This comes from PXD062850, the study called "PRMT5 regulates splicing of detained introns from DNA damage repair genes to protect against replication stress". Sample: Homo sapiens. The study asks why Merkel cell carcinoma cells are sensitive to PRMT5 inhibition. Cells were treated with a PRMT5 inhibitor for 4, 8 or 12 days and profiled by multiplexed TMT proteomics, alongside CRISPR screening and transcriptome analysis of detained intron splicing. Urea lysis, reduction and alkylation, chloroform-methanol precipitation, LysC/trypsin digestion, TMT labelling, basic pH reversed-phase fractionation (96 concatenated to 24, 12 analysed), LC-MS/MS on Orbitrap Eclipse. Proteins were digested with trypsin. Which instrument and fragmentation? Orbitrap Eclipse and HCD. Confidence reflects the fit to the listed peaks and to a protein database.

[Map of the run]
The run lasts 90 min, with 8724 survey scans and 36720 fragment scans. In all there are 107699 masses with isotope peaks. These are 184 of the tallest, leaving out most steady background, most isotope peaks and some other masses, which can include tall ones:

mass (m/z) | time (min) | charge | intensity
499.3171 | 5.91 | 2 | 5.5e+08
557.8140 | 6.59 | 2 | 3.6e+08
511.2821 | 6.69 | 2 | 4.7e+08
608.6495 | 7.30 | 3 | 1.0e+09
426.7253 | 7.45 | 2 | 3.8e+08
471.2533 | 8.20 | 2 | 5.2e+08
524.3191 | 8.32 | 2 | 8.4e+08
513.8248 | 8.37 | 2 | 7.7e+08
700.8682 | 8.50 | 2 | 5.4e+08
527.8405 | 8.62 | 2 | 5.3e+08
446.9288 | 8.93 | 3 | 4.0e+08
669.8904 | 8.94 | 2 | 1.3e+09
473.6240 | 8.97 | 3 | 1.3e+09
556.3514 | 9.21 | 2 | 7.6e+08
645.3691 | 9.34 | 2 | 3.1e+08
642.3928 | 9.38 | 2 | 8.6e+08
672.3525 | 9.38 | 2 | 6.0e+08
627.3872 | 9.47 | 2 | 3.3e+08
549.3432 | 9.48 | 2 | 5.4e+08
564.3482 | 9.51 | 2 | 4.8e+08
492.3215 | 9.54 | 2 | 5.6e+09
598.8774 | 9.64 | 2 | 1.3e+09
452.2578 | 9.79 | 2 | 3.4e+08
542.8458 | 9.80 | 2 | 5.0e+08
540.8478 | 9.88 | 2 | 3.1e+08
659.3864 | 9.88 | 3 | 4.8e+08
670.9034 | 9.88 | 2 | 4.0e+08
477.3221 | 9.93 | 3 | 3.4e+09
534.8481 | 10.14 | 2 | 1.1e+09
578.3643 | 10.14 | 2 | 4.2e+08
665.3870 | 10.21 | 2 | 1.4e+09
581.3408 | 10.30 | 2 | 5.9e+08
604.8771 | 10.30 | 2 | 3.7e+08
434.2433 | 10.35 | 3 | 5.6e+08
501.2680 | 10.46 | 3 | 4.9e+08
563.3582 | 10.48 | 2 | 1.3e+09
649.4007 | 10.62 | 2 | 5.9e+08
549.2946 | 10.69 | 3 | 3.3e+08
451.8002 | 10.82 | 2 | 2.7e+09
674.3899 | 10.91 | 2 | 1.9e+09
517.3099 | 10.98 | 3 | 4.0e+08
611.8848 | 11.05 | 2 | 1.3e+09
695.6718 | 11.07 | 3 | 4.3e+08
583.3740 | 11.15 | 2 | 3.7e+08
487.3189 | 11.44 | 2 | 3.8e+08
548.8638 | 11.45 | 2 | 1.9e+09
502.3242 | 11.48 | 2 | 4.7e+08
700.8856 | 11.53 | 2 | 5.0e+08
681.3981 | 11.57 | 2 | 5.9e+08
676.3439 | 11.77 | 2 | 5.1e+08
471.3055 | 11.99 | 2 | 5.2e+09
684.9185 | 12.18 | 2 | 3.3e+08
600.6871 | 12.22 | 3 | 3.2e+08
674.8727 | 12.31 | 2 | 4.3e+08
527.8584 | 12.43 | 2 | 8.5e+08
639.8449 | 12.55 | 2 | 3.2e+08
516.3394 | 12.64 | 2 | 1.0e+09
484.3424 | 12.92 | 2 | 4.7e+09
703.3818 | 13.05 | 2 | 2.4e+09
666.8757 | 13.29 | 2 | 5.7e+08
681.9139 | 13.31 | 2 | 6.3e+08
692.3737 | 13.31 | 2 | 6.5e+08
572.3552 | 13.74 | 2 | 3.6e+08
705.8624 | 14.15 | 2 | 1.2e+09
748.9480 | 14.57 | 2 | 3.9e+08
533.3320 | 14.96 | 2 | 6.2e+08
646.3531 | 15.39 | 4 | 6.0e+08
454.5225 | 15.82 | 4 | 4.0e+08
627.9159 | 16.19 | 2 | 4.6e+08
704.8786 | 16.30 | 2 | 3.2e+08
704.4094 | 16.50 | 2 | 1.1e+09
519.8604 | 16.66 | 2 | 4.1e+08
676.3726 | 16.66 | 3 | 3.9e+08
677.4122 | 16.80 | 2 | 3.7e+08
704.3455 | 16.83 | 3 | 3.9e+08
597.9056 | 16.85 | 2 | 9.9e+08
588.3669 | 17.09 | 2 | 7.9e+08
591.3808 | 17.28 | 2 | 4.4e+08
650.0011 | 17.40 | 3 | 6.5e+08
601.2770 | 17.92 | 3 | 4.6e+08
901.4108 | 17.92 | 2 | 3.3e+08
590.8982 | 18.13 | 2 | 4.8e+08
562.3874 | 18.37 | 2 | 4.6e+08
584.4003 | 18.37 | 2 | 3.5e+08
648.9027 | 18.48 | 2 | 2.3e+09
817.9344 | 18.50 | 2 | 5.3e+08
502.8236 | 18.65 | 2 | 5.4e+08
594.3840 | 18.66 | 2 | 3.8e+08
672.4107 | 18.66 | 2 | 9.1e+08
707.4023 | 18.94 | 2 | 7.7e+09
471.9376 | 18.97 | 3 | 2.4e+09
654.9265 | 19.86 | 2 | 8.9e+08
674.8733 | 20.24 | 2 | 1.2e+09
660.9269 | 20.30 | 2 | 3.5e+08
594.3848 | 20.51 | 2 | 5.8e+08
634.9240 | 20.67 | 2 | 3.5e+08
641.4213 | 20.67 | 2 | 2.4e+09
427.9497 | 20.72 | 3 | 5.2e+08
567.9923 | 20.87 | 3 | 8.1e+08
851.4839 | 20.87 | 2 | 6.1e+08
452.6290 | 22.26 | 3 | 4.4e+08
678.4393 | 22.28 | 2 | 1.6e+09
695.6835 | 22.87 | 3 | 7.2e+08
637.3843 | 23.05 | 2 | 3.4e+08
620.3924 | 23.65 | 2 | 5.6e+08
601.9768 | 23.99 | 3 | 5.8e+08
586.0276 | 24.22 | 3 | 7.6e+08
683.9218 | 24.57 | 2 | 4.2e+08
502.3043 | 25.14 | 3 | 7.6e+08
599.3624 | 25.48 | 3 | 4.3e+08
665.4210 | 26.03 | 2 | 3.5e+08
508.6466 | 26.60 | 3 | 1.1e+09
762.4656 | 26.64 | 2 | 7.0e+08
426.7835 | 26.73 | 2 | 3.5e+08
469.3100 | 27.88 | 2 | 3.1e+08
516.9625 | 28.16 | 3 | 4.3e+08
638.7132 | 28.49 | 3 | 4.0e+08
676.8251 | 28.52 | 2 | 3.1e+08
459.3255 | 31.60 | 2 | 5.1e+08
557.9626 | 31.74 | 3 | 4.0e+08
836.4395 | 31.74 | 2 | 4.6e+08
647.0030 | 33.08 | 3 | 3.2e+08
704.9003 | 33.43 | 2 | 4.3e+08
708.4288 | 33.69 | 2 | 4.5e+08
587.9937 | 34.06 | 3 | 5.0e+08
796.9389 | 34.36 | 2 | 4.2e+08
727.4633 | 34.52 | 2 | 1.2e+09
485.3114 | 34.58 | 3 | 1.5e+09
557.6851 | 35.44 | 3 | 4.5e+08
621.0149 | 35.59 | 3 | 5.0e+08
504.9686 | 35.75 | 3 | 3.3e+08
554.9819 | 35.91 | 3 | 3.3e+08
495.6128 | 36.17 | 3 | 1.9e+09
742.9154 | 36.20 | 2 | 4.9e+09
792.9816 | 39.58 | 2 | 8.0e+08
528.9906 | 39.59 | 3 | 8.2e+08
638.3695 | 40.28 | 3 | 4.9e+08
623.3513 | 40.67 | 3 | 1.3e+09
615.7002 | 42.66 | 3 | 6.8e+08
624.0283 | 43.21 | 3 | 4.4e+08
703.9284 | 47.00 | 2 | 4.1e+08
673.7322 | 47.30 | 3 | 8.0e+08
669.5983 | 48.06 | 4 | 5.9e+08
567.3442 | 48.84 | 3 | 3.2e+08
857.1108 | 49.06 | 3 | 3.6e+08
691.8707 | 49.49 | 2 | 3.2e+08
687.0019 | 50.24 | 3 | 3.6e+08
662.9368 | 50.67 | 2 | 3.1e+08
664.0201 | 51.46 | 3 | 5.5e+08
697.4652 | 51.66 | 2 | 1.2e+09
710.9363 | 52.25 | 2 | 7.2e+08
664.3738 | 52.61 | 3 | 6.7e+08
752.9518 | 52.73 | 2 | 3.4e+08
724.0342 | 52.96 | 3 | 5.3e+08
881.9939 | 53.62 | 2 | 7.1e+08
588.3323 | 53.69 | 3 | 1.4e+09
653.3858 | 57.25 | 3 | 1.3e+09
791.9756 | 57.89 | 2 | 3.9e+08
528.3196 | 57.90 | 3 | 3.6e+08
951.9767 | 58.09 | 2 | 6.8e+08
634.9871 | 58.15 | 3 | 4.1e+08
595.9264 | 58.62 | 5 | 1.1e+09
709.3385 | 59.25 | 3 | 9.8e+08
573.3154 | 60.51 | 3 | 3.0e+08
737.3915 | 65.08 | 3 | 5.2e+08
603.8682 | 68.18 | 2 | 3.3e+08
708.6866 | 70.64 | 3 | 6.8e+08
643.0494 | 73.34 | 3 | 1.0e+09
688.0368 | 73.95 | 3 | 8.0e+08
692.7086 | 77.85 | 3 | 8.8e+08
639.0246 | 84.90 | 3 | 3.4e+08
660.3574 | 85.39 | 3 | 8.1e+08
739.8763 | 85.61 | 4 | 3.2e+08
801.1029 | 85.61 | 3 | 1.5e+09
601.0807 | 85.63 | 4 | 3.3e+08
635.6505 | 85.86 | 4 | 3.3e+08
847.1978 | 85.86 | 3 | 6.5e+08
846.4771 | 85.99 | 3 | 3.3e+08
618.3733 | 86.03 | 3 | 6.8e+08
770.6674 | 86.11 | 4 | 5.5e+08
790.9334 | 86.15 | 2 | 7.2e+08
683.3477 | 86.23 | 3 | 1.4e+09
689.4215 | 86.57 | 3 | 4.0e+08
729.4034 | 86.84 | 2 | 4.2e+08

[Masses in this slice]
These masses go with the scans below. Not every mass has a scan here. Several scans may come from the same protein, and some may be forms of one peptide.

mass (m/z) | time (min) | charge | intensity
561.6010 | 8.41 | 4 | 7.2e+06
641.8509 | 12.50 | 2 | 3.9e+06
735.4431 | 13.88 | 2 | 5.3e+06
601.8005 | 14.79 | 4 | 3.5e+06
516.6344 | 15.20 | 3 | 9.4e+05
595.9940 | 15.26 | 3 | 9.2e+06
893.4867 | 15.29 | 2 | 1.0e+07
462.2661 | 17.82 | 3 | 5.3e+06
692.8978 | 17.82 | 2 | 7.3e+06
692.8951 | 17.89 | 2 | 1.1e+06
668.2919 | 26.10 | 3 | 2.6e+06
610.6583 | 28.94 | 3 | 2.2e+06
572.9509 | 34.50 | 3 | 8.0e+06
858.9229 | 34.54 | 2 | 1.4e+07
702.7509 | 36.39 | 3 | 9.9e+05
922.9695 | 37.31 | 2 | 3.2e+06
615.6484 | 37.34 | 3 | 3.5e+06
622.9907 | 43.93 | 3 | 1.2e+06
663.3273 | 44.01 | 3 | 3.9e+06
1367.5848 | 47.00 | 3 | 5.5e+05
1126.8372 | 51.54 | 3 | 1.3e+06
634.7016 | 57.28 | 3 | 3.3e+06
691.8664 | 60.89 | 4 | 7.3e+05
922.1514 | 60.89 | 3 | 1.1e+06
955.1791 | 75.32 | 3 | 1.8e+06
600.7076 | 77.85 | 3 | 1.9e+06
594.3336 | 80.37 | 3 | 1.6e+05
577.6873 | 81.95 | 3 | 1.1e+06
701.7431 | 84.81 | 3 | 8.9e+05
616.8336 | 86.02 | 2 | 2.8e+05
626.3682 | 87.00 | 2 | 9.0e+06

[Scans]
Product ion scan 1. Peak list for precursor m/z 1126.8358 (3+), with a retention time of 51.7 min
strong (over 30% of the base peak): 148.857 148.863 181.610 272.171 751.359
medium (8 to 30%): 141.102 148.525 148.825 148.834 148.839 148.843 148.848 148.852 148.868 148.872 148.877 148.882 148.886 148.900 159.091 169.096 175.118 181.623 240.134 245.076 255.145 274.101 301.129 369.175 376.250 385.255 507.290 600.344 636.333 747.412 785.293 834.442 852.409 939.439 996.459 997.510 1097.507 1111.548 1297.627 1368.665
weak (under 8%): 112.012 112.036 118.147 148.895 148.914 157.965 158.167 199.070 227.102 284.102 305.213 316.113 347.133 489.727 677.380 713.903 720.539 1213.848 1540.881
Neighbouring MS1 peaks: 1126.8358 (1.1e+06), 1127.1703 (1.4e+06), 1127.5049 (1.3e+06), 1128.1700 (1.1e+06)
Annotation:
159.09  imm W
175.12  y1
240.13  internal-PAA
255.15  y2-NH3
272.17  y2
274.10  internal-SGE
305.21  intact tag
316.11  internal-AED
369.18  internal-EPAA
376.25  b1
385.26  y3
507.29  b2
600.34  y5
636.33  b3
747.41  y6
751.36  b4
834.44  y7
852.41  b5
939.44  b6
996.46  b7
997.51  y8
1111.55  y9
1297.63  y10
1368.67  y11
Top candidate: (+304.21)-AMEDTSGEPAAEDEGDTAWNYSFSQLPR [very high, 99%]
From: Telomerase Cajal body protein 1 (WRAP53, Q9BUR4)

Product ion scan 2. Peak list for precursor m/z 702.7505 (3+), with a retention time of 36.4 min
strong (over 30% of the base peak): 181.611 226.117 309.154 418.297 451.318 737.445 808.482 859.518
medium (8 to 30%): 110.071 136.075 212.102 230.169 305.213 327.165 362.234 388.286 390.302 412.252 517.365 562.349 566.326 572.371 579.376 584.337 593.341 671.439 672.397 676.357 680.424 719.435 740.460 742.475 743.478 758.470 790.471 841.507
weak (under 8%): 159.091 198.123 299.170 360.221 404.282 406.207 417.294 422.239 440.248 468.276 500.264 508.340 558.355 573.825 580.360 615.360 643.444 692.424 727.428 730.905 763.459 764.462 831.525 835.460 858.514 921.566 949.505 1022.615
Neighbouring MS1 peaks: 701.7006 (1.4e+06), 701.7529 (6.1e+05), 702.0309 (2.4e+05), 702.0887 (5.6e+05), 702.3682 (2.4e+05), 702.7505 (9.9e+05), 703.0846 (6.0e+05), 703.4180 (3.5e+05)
Annotation:
198.12  internal-PQ-CO
226.12  internal-PQ
305.21  intact tag
309.15  internal-TPQ-H2O
327.17  internal-TPQ
360.22  y4-H2O++
390.30  a1
418.30  b1
440.25  internal-PQTL
451.32  y1
562.35  y2-NH3
572.37  b3
579.38  y2
615.36  y9-H2O++
643.44  a4
671.44  b4
680.42  y3
719.44  y4-H2O
737.45  y4
740.46  b5-H2O
758.47  b5
790.47  y5-H2O
808.48  y5
831.53  a6
841.51  b6-H2O
859.52  b6
921.57  y6
1022.62  y7
Top candidate: (+304.21)-IPGVSTPQTLAGTQK(+304.21) [very high, 99%]
From: MAX gene-associated protein (MGA, Q8IWI9)
Further peaks fit a co-eluting peptide: (+304.21)-GPVNYNVTTEFEK(+304.21) [z=3] - b3 558.36, y2 580.36, b4 672.40, y3 727.43, b5 835.46, b6 949.51

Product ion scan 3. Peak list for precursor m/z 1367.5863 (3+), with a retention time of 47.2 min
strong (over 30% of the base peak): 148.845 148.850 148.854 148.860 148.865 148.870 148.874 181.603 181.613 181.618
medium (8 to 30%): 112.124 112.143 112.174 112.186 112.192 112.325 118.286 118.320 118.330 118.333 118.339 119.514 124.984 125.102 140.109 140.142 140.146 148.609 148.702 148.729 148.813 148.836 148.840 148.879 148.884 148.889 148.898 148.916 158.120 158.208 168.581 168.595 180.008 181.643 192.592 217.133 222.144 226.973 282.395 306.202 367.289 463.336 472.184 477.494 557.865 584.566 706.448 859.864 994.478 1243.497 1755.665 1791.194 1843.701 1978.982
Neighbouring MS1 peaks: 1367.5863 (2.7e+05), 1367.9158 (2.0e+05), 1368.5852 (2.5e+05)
Annotation: nothing assigned
Top candidate: no confident match

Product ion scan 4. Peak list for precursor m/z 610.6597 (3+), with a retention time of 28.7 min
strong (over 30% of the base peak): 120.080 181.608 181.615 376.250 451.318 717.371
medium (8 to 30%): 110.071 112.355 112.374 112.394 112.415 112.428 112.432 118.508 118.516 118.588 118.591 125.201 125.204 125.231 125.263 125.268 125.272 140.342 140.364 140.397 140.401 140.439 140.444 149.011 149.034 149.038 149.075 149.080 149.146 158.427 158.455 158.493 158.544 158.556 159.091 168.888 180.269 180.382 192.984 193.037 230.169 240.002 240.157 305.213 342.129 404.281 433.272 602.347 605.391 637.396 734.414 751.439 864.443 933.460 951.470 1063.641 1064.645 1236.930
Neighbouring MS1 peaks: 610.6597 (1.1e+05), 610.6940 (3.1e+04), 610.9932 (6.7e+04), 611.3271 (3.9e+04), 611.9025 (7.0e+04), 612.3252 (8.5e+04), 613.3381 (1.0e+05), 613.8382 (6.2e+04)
Annotation:
120.08  imm F
159.09  imm W
305.21  intact tag
342.13  internal-PED
376.25  b1
451.32  y1
602.35  b3
637.40  y2
717.37  b4
734.41  y3-NH3
751.44  y3
864.44  b5
933.46  b6-H2O
951.47  b6
Top candidate: (+304.21)-APEDFSQNWK(+304.21) [very high, 99%]
From: RNA exonuclease 4 (REXO4, Q9GZR2)

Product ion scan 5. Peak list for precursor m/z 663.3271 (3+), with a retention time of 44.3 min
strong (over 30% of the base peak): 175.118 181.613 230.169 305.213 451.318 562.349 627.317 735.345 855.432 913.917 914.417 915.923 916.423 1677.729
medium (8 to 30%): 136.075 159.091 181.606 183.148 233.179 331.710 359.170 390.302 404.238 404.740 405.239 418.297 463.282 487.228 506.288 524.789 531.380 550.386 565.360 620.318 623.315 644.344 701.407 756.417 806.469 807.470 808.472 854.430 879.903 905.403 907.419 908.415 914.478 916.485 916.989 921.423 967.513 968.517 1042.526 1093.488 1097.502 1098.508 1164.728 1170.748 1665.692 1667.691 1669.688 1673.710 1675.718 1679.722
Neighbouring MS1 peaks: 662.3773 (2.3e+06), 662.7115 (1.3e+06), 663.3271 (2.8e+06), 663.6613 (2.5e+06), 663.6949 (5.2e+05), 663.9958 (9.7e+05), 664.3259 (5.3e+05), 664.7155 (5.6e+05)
Annotation: nothing assigned
Top candidate: unidentified

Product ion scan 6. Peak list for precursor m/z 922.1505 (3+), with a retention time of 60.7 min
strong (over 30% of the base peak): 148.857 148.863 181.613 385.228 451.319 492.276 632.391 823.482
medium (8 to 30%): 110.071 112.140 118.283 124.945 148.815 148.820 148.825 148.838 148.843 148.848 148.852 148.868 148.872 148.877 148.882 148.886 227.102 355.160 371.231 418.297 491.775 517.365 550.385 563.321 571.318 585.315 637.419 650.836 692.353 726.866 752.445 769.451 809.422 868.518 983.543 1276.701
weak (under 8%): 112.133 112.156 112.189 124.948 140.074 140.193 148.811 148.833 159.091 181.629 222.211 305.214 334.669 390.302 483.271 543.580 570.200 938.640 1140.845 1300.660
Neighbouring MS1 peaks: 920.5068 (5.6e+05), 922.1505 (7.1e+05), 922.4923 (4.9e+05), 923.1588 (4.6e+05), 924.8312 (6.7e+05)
Annotation:
110.07  imm H
159.09  imm W
227.10  internal-PE
305.21  intact tag
355.16  internal-PEQ
385.23  b4++
390.30  a1
418.30  b1
451.32  y1
483.27  b6-H2O++
492.28  b6++
517.37  b2
550.39  y2
585.32  b7++
632.39  b3
637.42  y3
650.84  b8++
692.35  b9-H2O++
752.45  y4
769.45  b4
823.48  y5
868.52  b5
983.54  b6
1276.70  y9
1300.66  b8
Top candidate: (+304.21)-IVDHVDWMTSPEQVADSVK(+304.21) [very high, 99%]
From: Sorting nexin-13 (SNX13, Q9Y5W8)

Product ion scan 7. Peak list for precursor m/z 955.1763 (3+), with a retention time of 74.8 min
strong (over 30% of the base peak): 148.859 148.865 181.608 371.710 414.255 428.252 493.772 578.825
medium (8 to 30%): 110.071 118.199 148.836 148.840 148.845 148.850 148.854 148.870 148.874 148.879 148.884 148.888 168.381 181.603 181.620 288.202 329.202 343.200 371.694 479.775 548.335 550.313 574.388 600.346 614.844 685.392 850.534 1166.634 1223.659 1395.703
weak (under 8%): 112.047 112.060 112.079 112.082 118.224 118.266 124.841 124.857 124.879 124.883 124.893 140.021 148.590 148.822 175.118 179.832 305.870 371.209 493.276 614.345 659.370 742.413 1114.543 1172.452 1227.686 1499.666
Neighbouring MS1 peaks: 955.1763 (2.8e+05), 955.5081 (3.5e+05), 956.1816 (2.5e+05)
Annotation:
110.07  imm H
175.12  y1
288.20  y2
343.20  b4++
371.71  b5++
428.25  b6++
493.77  b7++
548.34  b3
550.31  b8++
578.83  b9++
614.35  b10++
614.84  b10++ 13C
659.37  y5
685.39  b4
742.41  b5
1166.63  y10
1223.66  y11
1227.69  b10
1395.70  y13
Top candidate: (+304.21)-AATHGLMLGALQGDGPLPAELEELR [very high, 99%]
From: RUS family member 1 (RUSF1, Q96GQ5)

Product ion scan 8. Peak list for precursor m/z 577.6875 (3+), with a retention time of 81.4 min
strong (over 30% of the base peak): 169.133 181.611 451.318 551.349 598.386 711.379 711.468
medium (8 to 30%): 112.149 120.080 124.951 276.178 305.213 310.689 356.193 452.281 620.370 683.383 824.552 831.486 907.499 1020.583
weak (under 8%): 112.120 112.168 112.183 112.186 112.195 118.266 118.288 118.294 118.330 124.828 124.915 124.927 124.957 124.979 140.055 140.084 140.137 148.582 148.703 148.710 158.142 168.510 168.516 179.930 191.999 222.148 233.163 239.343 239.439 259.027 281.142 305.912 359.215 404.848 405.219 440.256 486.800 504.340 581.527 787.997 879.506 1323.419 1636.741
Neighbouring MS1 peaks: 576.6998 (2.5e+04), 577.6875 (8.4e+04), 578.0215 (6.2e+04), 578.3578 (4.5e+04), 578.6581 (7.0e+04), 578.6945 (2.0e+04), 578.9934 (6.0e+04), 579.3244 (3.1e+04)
Annotation:
120.08  imm F
305.21  intact tag
451.32  y1
452.28  b1
551.35  b2
598.39  y2
683.38  a3
711.38  b3
711.47  y3
824.55  y4
879.51  a5
907.50  b5
1020.58  b6
Top candidate: (+304.21)-FVC(+57.02)PVILFK(+304.21) [very high, 99%]
From: Phosphatidylinositol-3,5-bisphosphate 3-phosphatase MTMR14 (MTMR14, Q8NCE2)

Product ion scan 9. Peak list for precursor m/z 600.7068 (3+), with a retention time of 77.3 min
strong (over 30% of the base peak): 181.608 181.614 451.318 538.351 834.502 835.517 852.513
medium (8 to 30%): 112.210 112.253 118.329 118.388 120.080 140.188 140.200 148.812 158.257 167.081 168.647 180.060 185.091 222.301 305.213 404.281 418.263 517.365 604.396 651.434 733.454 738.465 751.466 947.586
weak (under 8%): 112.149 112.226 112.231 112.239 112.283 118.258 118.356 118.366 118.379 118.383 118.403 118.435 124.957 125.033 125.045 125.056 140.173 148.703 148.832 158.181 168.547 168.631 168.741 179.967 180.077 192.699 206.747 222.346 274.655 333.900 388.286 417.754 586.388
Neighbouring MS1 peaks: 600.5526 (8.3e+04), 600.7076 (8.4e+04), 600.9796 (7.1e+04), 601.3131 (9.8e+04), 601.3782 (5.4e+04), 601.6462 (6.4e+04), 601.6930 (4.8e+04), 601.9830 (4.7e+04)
Annotation:
120.08  imm F
305.21  intact tag
404.28  b1
418.26  y5++
451.32  y1
517.37  b2
538.35  y2
586.39  b3-H2O
604.40  b3
651.43  y3
733.45  b4-H2O
738.47  y4
751.47  b4
834.50  b5-H2O
835.52  y5
852.51  b5
947.59  b6-H2O
Top candidate: (+304.21)-VLSFTIPSLSK(+304.21) [very high, 99%]
From: Hyccin (HYCC1, Q9BYI3) (or a close relative)

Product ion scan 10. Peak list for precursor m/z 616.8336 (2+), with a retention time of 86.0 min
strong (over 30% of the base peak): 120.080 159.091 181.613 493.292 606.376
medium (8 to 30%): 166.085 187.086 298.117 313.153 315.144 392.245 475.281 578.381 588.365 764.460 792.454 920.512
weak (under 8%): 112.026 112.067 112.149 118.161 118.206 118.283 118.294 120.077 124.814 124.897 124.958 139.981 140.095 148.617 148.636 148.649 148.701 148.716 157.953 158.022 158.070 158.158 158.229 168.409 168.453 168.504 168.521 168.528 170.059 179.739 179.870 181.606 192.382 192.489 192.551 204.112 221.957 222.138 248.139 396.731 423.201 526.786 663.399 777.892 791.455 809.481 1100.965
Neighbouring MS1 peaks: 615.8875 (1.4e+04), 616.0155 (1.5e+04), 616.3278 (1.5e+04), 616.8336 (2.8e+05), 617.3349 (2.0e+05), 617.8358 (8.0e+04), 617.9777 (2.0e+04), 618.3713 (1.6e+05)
Annotation:
120.08  imm F
159.09  imm W
166.09  y1
313.15  y2
315.14  internal-WQ
392.25  b1
423.20  y3-H2O
475.28  b2-H2O
493.29  b2
578.38  a3
588.37  b3-H2O
606.38  b3
764.46  a4
792.45  b4
920.51  b5
Top candidate: (+304.21)-STIWQFF [very high, 99%]
From: C-Jun-amino-terminal kinase-interacting protein 3 (MAPK8IP3, Q9UPT6)

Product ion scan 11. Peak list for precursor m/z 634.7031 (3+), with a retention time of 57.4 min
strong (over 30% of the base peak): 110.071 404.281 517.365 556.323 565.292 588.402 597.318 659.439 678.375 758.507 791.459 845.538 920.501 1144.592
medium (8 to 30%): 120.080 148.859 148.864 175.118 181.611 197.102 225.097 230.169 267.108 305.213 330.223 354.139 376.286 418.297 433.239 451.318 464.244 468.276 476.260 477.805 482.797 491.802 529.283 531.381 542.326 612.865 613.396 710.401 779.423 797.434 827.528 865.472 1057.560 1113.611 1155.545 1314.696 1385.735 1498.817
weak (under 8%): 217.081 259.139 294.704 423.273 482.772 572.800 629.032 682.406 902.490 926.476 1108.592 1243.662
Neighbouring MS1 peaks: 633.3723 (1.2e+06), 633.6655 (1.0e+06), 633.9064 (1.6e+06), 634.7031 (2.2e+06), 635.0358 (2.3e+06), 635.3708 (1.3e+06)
Annotation:
110.07  imm H
175.12  y1
197.10  internal-SH-CO
225.10  internal-SH
259.14  y2-NH3
267.11  internal-HE
305.21  intact tag
354.14  internal-SHE
376.29  a1
404.28  b1
464.24  y4
482.80  b7-H2O++
491.80  b7++
517.37  b2
529.28  y9++
556.32  b8++
565.29  y5
572.80  y10++
588.40  b3
612.87  b9++
629.03  precursor-NH3+++
659.44  b4
678.38  y6
758.51  b5
791.46  y7
827.53  b6-H2O
845.54  b6
902.49  y8-H2O
920.50  y8
1057.56  y9
1144.59  y10
1243.66  y11
1314.70  y12
1385.74  y13
1498.82  y14
Top candidate: (+304.21)-VIAAVSHELITSTTR [very high, 99%]
From: Huntingtin (HTT, P42858)

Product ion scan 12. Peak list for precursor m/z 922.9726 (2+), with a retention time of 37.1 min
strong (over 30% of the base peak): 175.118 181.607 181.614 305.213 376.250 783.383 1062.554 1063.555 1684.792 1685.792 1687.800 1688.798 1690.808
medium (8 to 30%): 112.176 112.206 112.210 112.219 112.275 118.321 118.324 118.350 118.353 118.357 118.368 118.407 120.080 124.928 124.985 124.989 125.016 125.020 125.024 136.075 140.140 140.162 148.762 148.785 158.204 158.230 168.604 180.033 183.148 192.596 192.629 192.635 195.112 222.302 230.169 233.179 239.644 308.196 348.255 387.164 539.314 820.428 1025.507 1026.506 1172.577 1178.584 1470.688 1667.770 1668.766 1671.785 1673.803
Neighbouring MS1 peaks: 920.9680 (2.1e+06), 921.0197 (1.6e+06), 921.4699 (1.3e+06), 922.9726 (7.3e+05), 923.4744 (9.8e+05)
Annotation:
120.08  imm F
136.08  imm Y
175.12  y1
305.21  intact tag
348.26  a1
376.25  b1
539.31  b2
783.38  b4
820.43  y6
1025.51  b6
1026.51  b6 13C
1062.55  y8
1172.58  b7
Top candidate: (+304.21)-AYEDLEFQQLER [very high, 99%]
From: Pleckstrin homology-like domain family B member 3 (PHLDB3, Q6NSJ2)

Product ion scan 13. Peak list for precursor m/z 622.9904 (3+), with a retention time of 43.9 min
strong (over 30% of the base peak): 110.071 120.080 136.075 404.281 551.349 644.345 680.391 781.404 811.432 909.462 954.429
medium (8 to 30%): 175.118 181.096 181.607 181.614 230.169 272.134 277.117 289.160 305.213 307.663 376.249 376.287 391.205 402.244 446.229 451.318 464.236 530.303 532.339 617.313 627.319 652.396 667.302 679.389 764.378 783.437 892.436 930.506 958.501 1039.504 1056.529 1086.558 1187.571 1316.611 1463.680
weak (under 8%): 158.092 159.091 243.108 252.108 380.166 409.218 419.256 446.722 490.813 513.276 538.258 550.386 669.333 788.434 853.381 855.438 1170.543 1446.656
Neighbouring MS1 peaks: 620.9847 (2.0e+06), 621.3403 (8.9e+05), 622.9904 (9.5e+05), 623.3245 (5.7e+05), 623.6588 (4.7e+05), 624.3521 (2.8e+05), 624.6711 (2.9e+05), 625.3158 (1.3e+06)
Annotation:
110.07  imm H
120.08  imm F
158.09  y1-NH3
175.12  y1
243.11  internal-NQ
252.11  internal-HN
272.13  y2-NH3
277.12  internal-FE
289.16  y2
305.21  intact tag
376.29  a1
380.17  internal-QHN
391.21  y6++
402.24  y3
404.28  b1
446.72  y7-NH3++
513.28  y4-NH3
530.30  y4
551.35  b2
617.31  precursor-NH3+++
627.32  y5-NH3
644.35  y5
652.40  a3
669.33  b8++
680.39  b3
764.38  y6-NH3
781.40  y6
783.44  a4
811.43  b4
892.44  y7-NH3
909.46  y7
930.51  a5
958.50  b5
1039.50  y8-NH3
1056.53  y8
1086.56  b6
1170.54  y9-NH3
1187.57  y9
1316.61  y10
1446.66  y11-NH3
1463.68  y11
Top candidate: (+304.21)-VFEMFQHNQLNR [very high, 99%]
From: Sorting nexin-13 (SNX13, Q9Y5W8)

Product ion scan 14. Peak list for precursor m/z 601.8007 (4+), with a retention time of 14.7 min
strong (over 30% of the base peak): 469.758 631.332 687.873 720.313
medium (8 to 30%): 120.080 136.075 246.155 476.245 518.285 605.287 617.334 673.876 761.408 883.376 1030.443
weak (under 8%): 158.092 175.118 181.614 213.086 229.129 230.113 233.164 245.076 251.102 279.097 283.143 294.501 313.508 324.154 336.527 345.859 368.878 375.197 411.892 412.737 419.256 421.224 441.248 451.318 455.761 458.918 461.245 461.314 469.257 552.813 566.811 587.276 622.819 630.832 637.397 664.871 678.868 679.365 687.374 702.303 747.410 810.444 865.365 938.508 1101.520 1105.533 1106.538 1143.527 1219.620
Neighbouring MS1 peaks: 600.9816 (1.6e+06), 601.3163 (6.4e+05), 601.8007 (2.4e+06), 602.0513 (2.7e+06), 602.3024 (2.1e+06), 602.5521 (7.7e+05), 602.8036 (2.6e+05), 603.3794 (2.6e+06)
Annotation:
120.08  imm F
136.08  imm Y
158.09  y1-NH3
175.12  y1
229.13  y2-NH3
230.11  y4-NH3++
245.08  internal-DE
246.16  y2
251.10  internal-YD-CO
279.10  internal-YD
294.50  b5+++
313.51  b6+++
324.15  internal-PPE
345.86  b7+++
375.20  y3
412.74  b4++
421.22  b9+++
441.25  b5++
458.92  b10+++
461.25  b6-NH3++
461.31  b1
469.76  b6++
476.25  y4
518.29  b7++
566.81  b8++
587.28  y5-H2O
605.29  y5
622.82  b9-NH3++
631.33  b9++
678.87  b10-H2O++
679.37  b10-NH3++
687.87  b10++
702.30  y6-H2O
720.31  y6
761.41  b11++
865.37  y7-H2O
883.38  y7
938.51  b6
1030.44  y8
1106.54  b17-H2O++
1143.53  y9
Top candidate: (+304.21)-RPEHGGPPELFYDETEAR [very high, 99%]
From: 18S rRNA (guanine-N(7))-methyltransferase (BUD23, O43709)

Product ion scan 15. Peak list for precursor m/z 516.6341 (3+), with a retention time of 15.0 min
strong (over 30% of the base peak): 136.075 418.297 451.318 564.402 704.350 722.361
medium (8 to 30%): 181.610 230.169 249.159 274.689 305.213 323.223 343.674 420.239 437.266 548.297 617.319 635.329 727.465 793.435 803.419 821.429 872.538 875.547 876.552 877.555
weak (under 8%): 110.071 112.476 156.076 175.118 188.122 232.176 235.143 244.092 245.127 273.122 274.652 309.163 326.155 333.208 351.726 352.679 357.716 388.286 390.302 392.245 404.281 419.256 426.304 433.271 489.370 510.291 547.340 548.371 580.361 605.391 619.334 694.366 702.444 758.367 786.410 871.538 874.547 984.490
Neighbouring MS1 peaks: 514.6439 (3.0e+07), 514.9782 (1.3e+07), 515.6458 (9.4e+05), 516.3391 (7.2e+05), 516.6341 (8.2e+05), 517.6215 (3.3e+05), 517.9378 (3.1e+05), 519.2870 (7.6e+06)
Annotation:
136.08  imm Y
305.21  intact tag
392.25  a1
420.24  b1
451.32  y1
548.30  b2
564.40  y2
617.32  b3-H2O
635.33  b3
694.37  a4
704.35  b4-H2O
722.36  b4
727.47  y3
793.44  a5
803.42  b5-H2O
821.43  b5
984.49  b6
Top candidate: (+304.21)-DQSSVYLK(+304.21) [very high, 99%]
From: Huntingtin (HTT, P42858)

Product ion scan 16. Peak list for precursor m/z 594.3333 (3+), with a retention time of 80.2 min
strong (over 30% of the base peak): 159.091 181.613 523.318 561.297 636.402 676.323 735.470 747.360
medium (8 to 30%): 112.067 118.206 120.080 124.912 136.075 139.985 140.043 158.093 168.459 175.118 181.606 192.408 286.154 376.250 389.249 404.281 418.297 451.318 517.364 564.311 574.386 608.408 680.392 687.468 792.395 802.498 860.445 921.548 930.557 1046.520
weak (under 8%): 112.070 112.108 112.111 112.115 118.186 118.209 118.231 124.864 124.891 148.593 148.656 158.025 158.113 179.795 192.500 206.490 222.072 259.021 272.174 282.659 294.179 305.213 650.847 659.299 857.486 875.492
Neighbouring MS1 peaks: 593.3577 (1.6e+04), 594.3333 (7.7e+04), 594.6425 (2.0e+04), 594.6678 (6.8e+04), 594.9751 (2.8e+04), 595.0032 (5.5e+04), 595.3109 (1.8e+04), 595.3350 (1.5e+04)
Annotation: nothing assigned
Top candidate: unknown

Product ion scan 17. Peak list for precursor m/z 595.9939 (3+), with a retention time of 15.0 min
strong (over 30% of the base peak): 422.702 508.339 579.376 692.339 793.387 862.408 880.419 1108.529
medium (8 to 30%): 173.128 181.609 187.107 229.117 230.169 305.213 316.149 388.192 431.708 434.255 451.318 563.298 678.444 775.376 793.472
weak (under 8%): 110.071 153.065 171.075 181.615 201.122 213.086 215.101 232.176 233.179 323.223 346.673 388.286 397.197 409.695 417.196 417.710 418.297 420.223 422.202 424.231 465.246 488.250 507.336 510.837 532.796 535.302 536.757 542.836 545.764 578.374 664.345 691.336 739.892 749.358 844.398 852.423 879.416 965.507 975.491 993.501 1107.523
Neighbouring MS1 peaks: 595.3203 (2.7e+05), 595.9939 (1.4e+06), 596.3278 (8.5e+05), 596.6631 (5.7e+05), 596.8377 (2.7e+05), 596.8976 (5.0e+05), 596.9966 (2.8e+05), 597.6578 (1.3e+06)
Annotation:
173.13  internal-SI-CO
187.11  internal-DV-CO
201.12  internal-SI
215.10  internal-DV
229.12  internal-ID
305.21  intact tag
316.15  internal-SID
417.20  internal-TSID
434.26  b1
451.32  y1
508.34  y2
535.30  a2
563.30  b2
579.38  y3
664.35  a3
678.44  y4
692.34  b3
775.38  b4-H2O
793.39  b4
793.47  y5
852.42  a5
862.41  b5-H2O
880.42  b5
965.51  a6
975.49  b6-H2O
993.50  b6
1108.53  b7
Top candidate: (+304.21)-EEETSIDVAGK(+304.21) [very high, 99%]
From: Monocarboxylate transporter 1 (SLC16A1, P53985)

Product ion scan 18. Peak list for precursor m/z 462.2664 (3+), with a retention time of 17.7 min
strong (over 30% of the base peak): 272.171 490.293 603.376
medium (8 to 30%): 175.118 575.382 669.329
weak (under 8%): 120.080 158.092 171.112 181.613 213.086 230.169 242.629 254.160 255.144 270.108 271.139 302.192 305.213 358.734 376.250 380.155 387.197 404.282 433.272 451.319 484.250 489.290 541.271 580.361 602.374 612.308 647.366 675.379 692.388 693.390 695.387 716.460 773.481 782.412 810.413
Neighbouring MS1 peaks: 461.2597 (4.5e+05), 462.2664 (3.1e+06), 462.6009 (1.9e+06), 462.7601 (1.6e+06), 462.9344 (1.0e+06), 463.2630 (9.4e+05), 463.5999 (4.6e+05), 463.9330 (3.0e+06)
Annotation:
158.09  y1-NH3
171.11  internal-GL
175.12  y1
213.09  internal-PD
242.63  y4++
254.16  y2-H2O
255.14  y2-NH3
270.11  internal-GPD
271.14  y5++
272.17  y2
305.21  intact tag
376.25  b1
387.20  y3
433.27  b2
484.25  y4
490.29  b3
541.27  y5
575.38  a4
603.38  b4
612.31  y6
669.33  y7
716.46  b5
773.48  b6
782.41  y8
Top candidate: (+304.21)-AGGLLGAGPDPR [very high, 99%]
From: Decreased expression in renal and prostate cancer protein (DERPC, P0CG12)

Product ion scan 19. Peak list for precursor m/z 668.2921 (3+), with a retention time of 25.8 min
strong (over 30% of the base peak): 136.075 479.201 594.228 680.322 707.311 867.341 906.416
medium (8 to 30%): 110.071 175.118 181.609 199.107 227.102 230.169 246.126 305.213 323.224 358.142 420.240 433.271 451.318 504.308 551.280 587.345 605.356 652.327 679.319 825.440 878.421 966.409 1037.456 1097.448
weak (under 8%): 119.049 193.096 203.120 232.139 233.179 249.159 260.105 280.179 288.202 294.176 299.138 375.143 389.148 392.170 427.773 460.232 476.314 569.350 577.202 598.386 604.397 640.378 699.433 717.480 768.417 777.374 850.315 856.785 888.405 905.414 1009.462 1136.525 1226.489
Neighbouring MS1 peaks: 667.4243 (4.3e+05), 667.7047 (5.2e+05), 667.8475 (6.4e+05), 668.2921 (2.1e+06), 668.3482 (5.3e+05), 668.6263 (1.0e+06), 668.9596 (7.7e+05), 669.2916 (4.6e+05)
Annotation:
175.12  y1
199.11  internal-EP-CO
227.10  internal-EP
232.14  y2
260.11  internal-VC(+57.02)
305.21  intact tag
358.14  internal-MEP
375.14  y3-NH3
389.15  internal-C(+57.02)ID
392.17  y3
420.24  b1
479.20  y4
551.28  b2
577.20  y5-NH3
594.23  y5
652.33  a3
680.32  b3
707.31  y6
777.37  b4
850.32  y7-NH3
867.34  y7
878.42  a5
888.41  b5-H2O
906.42  b5
966.41  y8
1009.46  a6
1037.46  b6
1097.45  y9
1136.53  b7
1226.49  y10
Top candidate: (+304.21)-DMEPEMVC(+57.02)IDSC(+57.02)GR [very high, 99%]
From: Exosome complex component RRP40 (EXOSC3, Q9NQT5)

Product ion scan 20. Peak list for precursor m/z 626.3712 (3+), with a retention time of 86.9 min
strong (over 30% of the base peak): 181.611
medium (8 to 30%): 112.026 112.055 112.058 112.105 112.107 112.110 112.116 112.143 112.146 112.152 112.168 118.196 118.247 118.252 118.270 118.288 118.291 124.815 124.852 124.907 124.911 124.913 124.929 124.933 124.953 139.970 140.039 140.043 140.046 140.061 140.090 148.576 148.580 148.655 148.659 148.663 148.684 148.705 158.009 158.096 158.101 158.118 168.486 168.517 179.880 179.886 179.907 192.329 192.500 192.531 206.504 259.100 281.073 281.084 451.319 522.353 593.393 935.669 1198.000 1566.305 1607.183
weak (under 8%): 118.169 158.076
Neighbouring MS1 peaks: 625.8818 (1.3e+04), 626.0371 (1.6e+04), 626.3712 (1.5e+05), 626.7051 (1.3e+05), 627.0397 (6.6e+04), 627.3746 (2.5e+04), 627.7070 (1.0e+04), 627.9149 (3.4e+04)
Annotation: nothing assigned
Top candidate: unidentified

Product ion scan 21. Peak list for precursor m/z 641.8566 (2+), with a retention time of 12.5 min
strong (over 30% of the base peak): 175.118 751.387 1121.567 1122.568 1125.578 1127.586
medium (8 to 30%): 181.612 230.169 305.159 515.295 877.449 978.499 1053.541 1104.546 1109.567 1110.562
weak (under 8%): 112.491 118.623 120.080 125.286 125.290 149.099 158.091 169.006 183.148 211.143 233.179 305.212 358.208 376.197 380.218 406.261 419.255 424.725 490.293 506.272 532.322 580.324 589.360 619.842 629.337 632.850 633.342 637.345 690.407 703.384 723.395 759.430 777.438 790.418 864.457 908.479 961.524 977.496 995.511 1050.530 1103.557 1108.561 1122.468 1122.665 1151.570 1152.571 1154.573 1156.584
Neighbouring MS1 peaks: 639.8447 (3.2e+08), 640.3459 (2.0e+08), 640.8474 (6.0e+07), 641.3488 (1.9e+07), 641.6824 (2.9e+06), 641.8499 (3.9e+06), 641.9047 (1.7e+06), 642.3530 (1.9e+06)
Annotation:
158.09  y1-NH3
175.12  y1
305.21  intact tag
358.21  y3-NH3
419.26  b1
490.29  b2
506.27  y4
589.36  b3
632.85  precursor-H2O++
633.34  precursor-NH3++
690.41  b4
759.43  b5-H2O
777.44  b5
864.46  y8
908.48  b6
977.50  b7-H2O
995.51  b7
Top candidate: (+304.21)-NAVTSMSIR [very high, 99%]
From: Hyccin (HYCC1, Q9BYI3)

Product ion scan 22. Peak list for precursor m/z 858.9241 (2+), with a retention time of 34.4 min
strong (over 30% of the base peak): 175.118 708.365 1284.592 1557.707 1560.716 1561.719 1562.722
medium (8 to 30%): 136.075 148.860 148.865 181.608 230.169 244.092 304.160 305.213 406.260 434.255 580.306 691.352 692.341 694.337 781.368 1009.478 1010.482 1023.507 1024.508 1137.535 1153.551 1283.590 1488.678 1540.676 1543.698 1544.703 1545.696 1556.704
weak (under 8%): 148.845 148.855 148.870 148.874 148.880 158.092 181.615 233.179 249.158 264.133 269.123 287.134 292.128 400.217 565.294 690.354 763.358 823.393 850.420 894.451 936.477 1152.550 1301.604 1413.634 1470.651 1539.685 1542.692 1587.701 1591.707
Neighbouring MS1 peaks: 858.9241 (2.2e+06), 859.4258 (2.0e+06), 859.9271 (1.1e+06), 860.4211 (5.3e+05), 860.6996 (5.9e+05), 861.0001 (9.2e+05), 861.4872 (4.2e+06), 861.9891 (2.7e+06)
Annotation:
136.08  imm Y
158.09  y1-NH3
175.12  y1
287.13  y2-NH3
304.16  y2
305.21  intact tag
400.22  y3-NH3
406.26  a1
434.26  b1
565.29  b2
580.31  y4
690.35  y5-H2O
694.34  b3
708.37  y5
763.36  b4-H2O
781.37  b4
823.39  y6
894.45  b5
936.48  y7
1009.48  b6
1010.48  b6 13C
1023.51  y8
1024.51  y8 13C
1137.54  b7
1152.55  y9
1283.59  y10
Top candidate: (+304.21)-EMESIDQYIER [very high, 99%]
From: Nucleolar and spindle-associated protein 1 (NUSAP1, Q9BXS6)

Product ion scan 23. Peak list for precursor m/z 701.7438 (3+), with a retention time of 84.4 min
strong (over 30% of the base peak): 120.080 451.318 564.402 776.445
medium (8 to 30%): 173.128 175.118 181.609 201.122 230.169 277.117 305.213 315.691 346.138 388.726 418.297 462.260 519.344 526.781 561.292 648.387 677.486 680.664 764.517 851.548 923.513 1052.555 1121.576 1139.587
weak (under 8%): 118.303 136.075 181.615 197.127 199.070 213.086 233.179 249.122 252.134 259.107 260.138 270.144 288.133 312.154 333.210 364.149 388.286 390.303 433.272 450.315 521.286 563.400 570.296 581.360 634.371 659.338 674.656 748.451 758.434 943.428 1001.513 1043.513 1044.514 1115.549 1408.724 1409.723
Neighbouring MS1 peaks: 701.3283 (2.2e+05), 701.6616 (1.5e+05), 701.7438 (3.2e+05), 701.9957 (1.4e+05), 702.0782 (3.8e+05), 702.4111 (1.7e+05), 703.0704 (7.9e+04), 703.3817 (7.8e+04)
Annotation:
120.08  imm F
173.13  internal-SL-CO
201.12  internal-SL
249.12  internal-FE-CO
259.11  internal-FE-H2O
277.12  internal-FE
305.21  intact tag
346.14  internal-FES-H2O
364.15  internal-FES
390.30  a1
418.30  b1
451.32  y1
519.34  b2
564.40  y2
648.39  b3
677.49  y3
748.45  a4
758.43  b4-H2O
764.52  y4
776.45  b4
851.55  y5
923.51  b5
1052.56  b6
1121.58  b7-H2O
1139.59  b7
1408.72  b10-H2O
1409.72  b10-H2O 13C
Top candidate: (+304.21)-ITEQFESLSSILK(+304.21) [very high, 99%]
From: Sorting nexin-13 (SNX13, Q9Y5W8)

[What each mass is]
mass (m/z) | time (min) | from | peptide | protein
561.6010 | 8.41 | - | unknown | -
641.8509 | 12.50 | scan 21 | (+304.21)-NAVTSMSIR | HYCC1
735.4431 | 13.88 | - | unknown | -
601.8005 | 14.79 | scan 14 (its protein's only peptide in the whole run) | (+304.21)-RPEHGGPPELFYDETEAR | BUD23 (rests on one peptide)
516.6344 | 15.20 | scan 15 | (+304.21)-DQSSVYLK(+304.21) | HTT
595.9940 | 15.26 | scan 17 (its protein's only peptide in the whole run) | (+304.21)-EEETSIDVAGK(+304.21) | SLC16A1 (rests on one peptide)
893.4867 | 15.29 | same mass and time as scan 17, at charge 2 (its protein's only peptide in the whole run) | (+304.21)-EEETSIDVAGK(+304.21) | SLC16A1 (rests on one peptide)
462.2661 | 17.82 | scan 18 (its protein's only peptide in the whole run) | (+304.21)-AGGLLGAGPDPR | DERPC (rests on one peptide)
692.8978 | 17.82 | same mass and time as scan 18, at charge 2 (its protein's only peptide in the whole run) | (+304.21)-AGGLLGAGPDPR | DERPC (rests on one peptide)
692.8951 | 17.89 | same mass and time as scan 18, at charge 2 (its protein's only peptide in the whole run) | (+304.21)-AGGLLGAGPDPR | DERPC (rests on one peptide)
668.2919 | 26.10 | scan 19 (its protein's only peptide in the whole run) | (+304.21)-DMEPEMVC(+57.02)IDSC(+57.02)GR | EXOSC3 (rests on one peptide)
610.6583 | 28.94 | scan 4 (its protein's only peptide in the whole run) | (+304.21)-APEDFSQNWK(+304.21) | REXO4 (rests on one peptide)
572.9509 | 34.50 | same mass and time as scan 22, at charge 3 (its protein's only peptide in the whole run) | (+304.21)-EMESIDQYIER | NUSAP1 (rests on one peptide)
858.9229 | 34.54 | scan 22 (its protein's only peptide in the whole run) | (+304.21)-EMESIDQYIER | NUSAP1 (rests on one peptide)
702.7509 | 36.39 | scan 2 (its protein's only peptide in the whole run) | (+304.21)-IPGVSTPQTLAGTQK(+304.21) | MGA (rests on one peptide)
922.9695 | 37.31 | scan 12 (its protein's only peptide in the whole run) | (+304.21)-AYEDLEFQQLER | PHLDB3 (rests on one peptide)
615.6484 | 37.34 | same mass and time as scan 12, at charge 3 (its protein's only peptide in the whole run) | (+304.21)-AYEDLEFQQLER | PHLDB3 (rests on one peptide)
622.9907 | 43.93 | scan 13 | (+304.21)-VFEMFQHNQLNR | SNX13
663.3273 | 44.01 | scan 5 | unknown | -
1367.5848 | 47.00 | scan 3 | unknown | -
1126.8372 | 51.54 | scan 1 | (+304.21)-AMEDTSGEPAAEDEGDTAWNYSFSQLPR | WRAP53
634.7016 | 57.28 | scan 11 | (+304.21)-VIAAVSHELITSTTR | HTT
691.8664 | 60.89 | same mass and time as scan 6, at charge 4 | (+304.21)-IVDHVDWMTSPEQVADSVK(+304.21) | SNX13
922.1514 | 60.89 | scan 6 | (+304.21)-IVDHVDWMTSPEQVADSVK(+304.21) | SNX13
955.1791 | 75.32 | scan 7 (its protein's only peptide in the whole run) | (+304.21)-AATHGLMLGALQGDGPLPAELEELR | RUSF1 (rests on one peptide)
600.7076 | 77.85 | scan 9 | (+304.21)-VLSFTIPSLSK(+304.21) | HYCC1 (or a close relative)
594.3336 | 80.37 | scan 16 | unknown | -
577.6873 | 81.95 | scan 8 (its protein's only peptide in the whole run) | (+304.21)-FVC(+57.02)PVILFK(+304.21) | MTMR14 (rests on one peptide)
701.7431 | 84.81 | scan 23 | (+304.21)-ITEQFESLSSILK(+304.21) | SNX13
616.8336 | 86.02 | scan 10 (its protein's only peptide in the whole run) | (+304.21)-STIWQFF | MAPK8IP3 (rests on one peptide)
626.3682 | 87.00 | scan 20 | unknown | -

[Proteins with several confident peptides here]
- Scans 6, 13 and 23: 3 peptides of Sorting nexin-13 (SNX13, Q9Y5W8). These scans cover residues 623-635, 828-846 and 905-916 of its 968 residues.
- Scans 9 and 21: 2 peptides of Hyccin (HYCC1, Q9BYI3). These scans cover residues 122-132 and 315-323 of its 521 residues. 1 of the peptides could also come from a close relative.
- Scans 11 and 15: 2 peptides of Huntingtin (HTT, P42858). These scans cover residues 956-963 and 1005-1019 of its 3142 residues.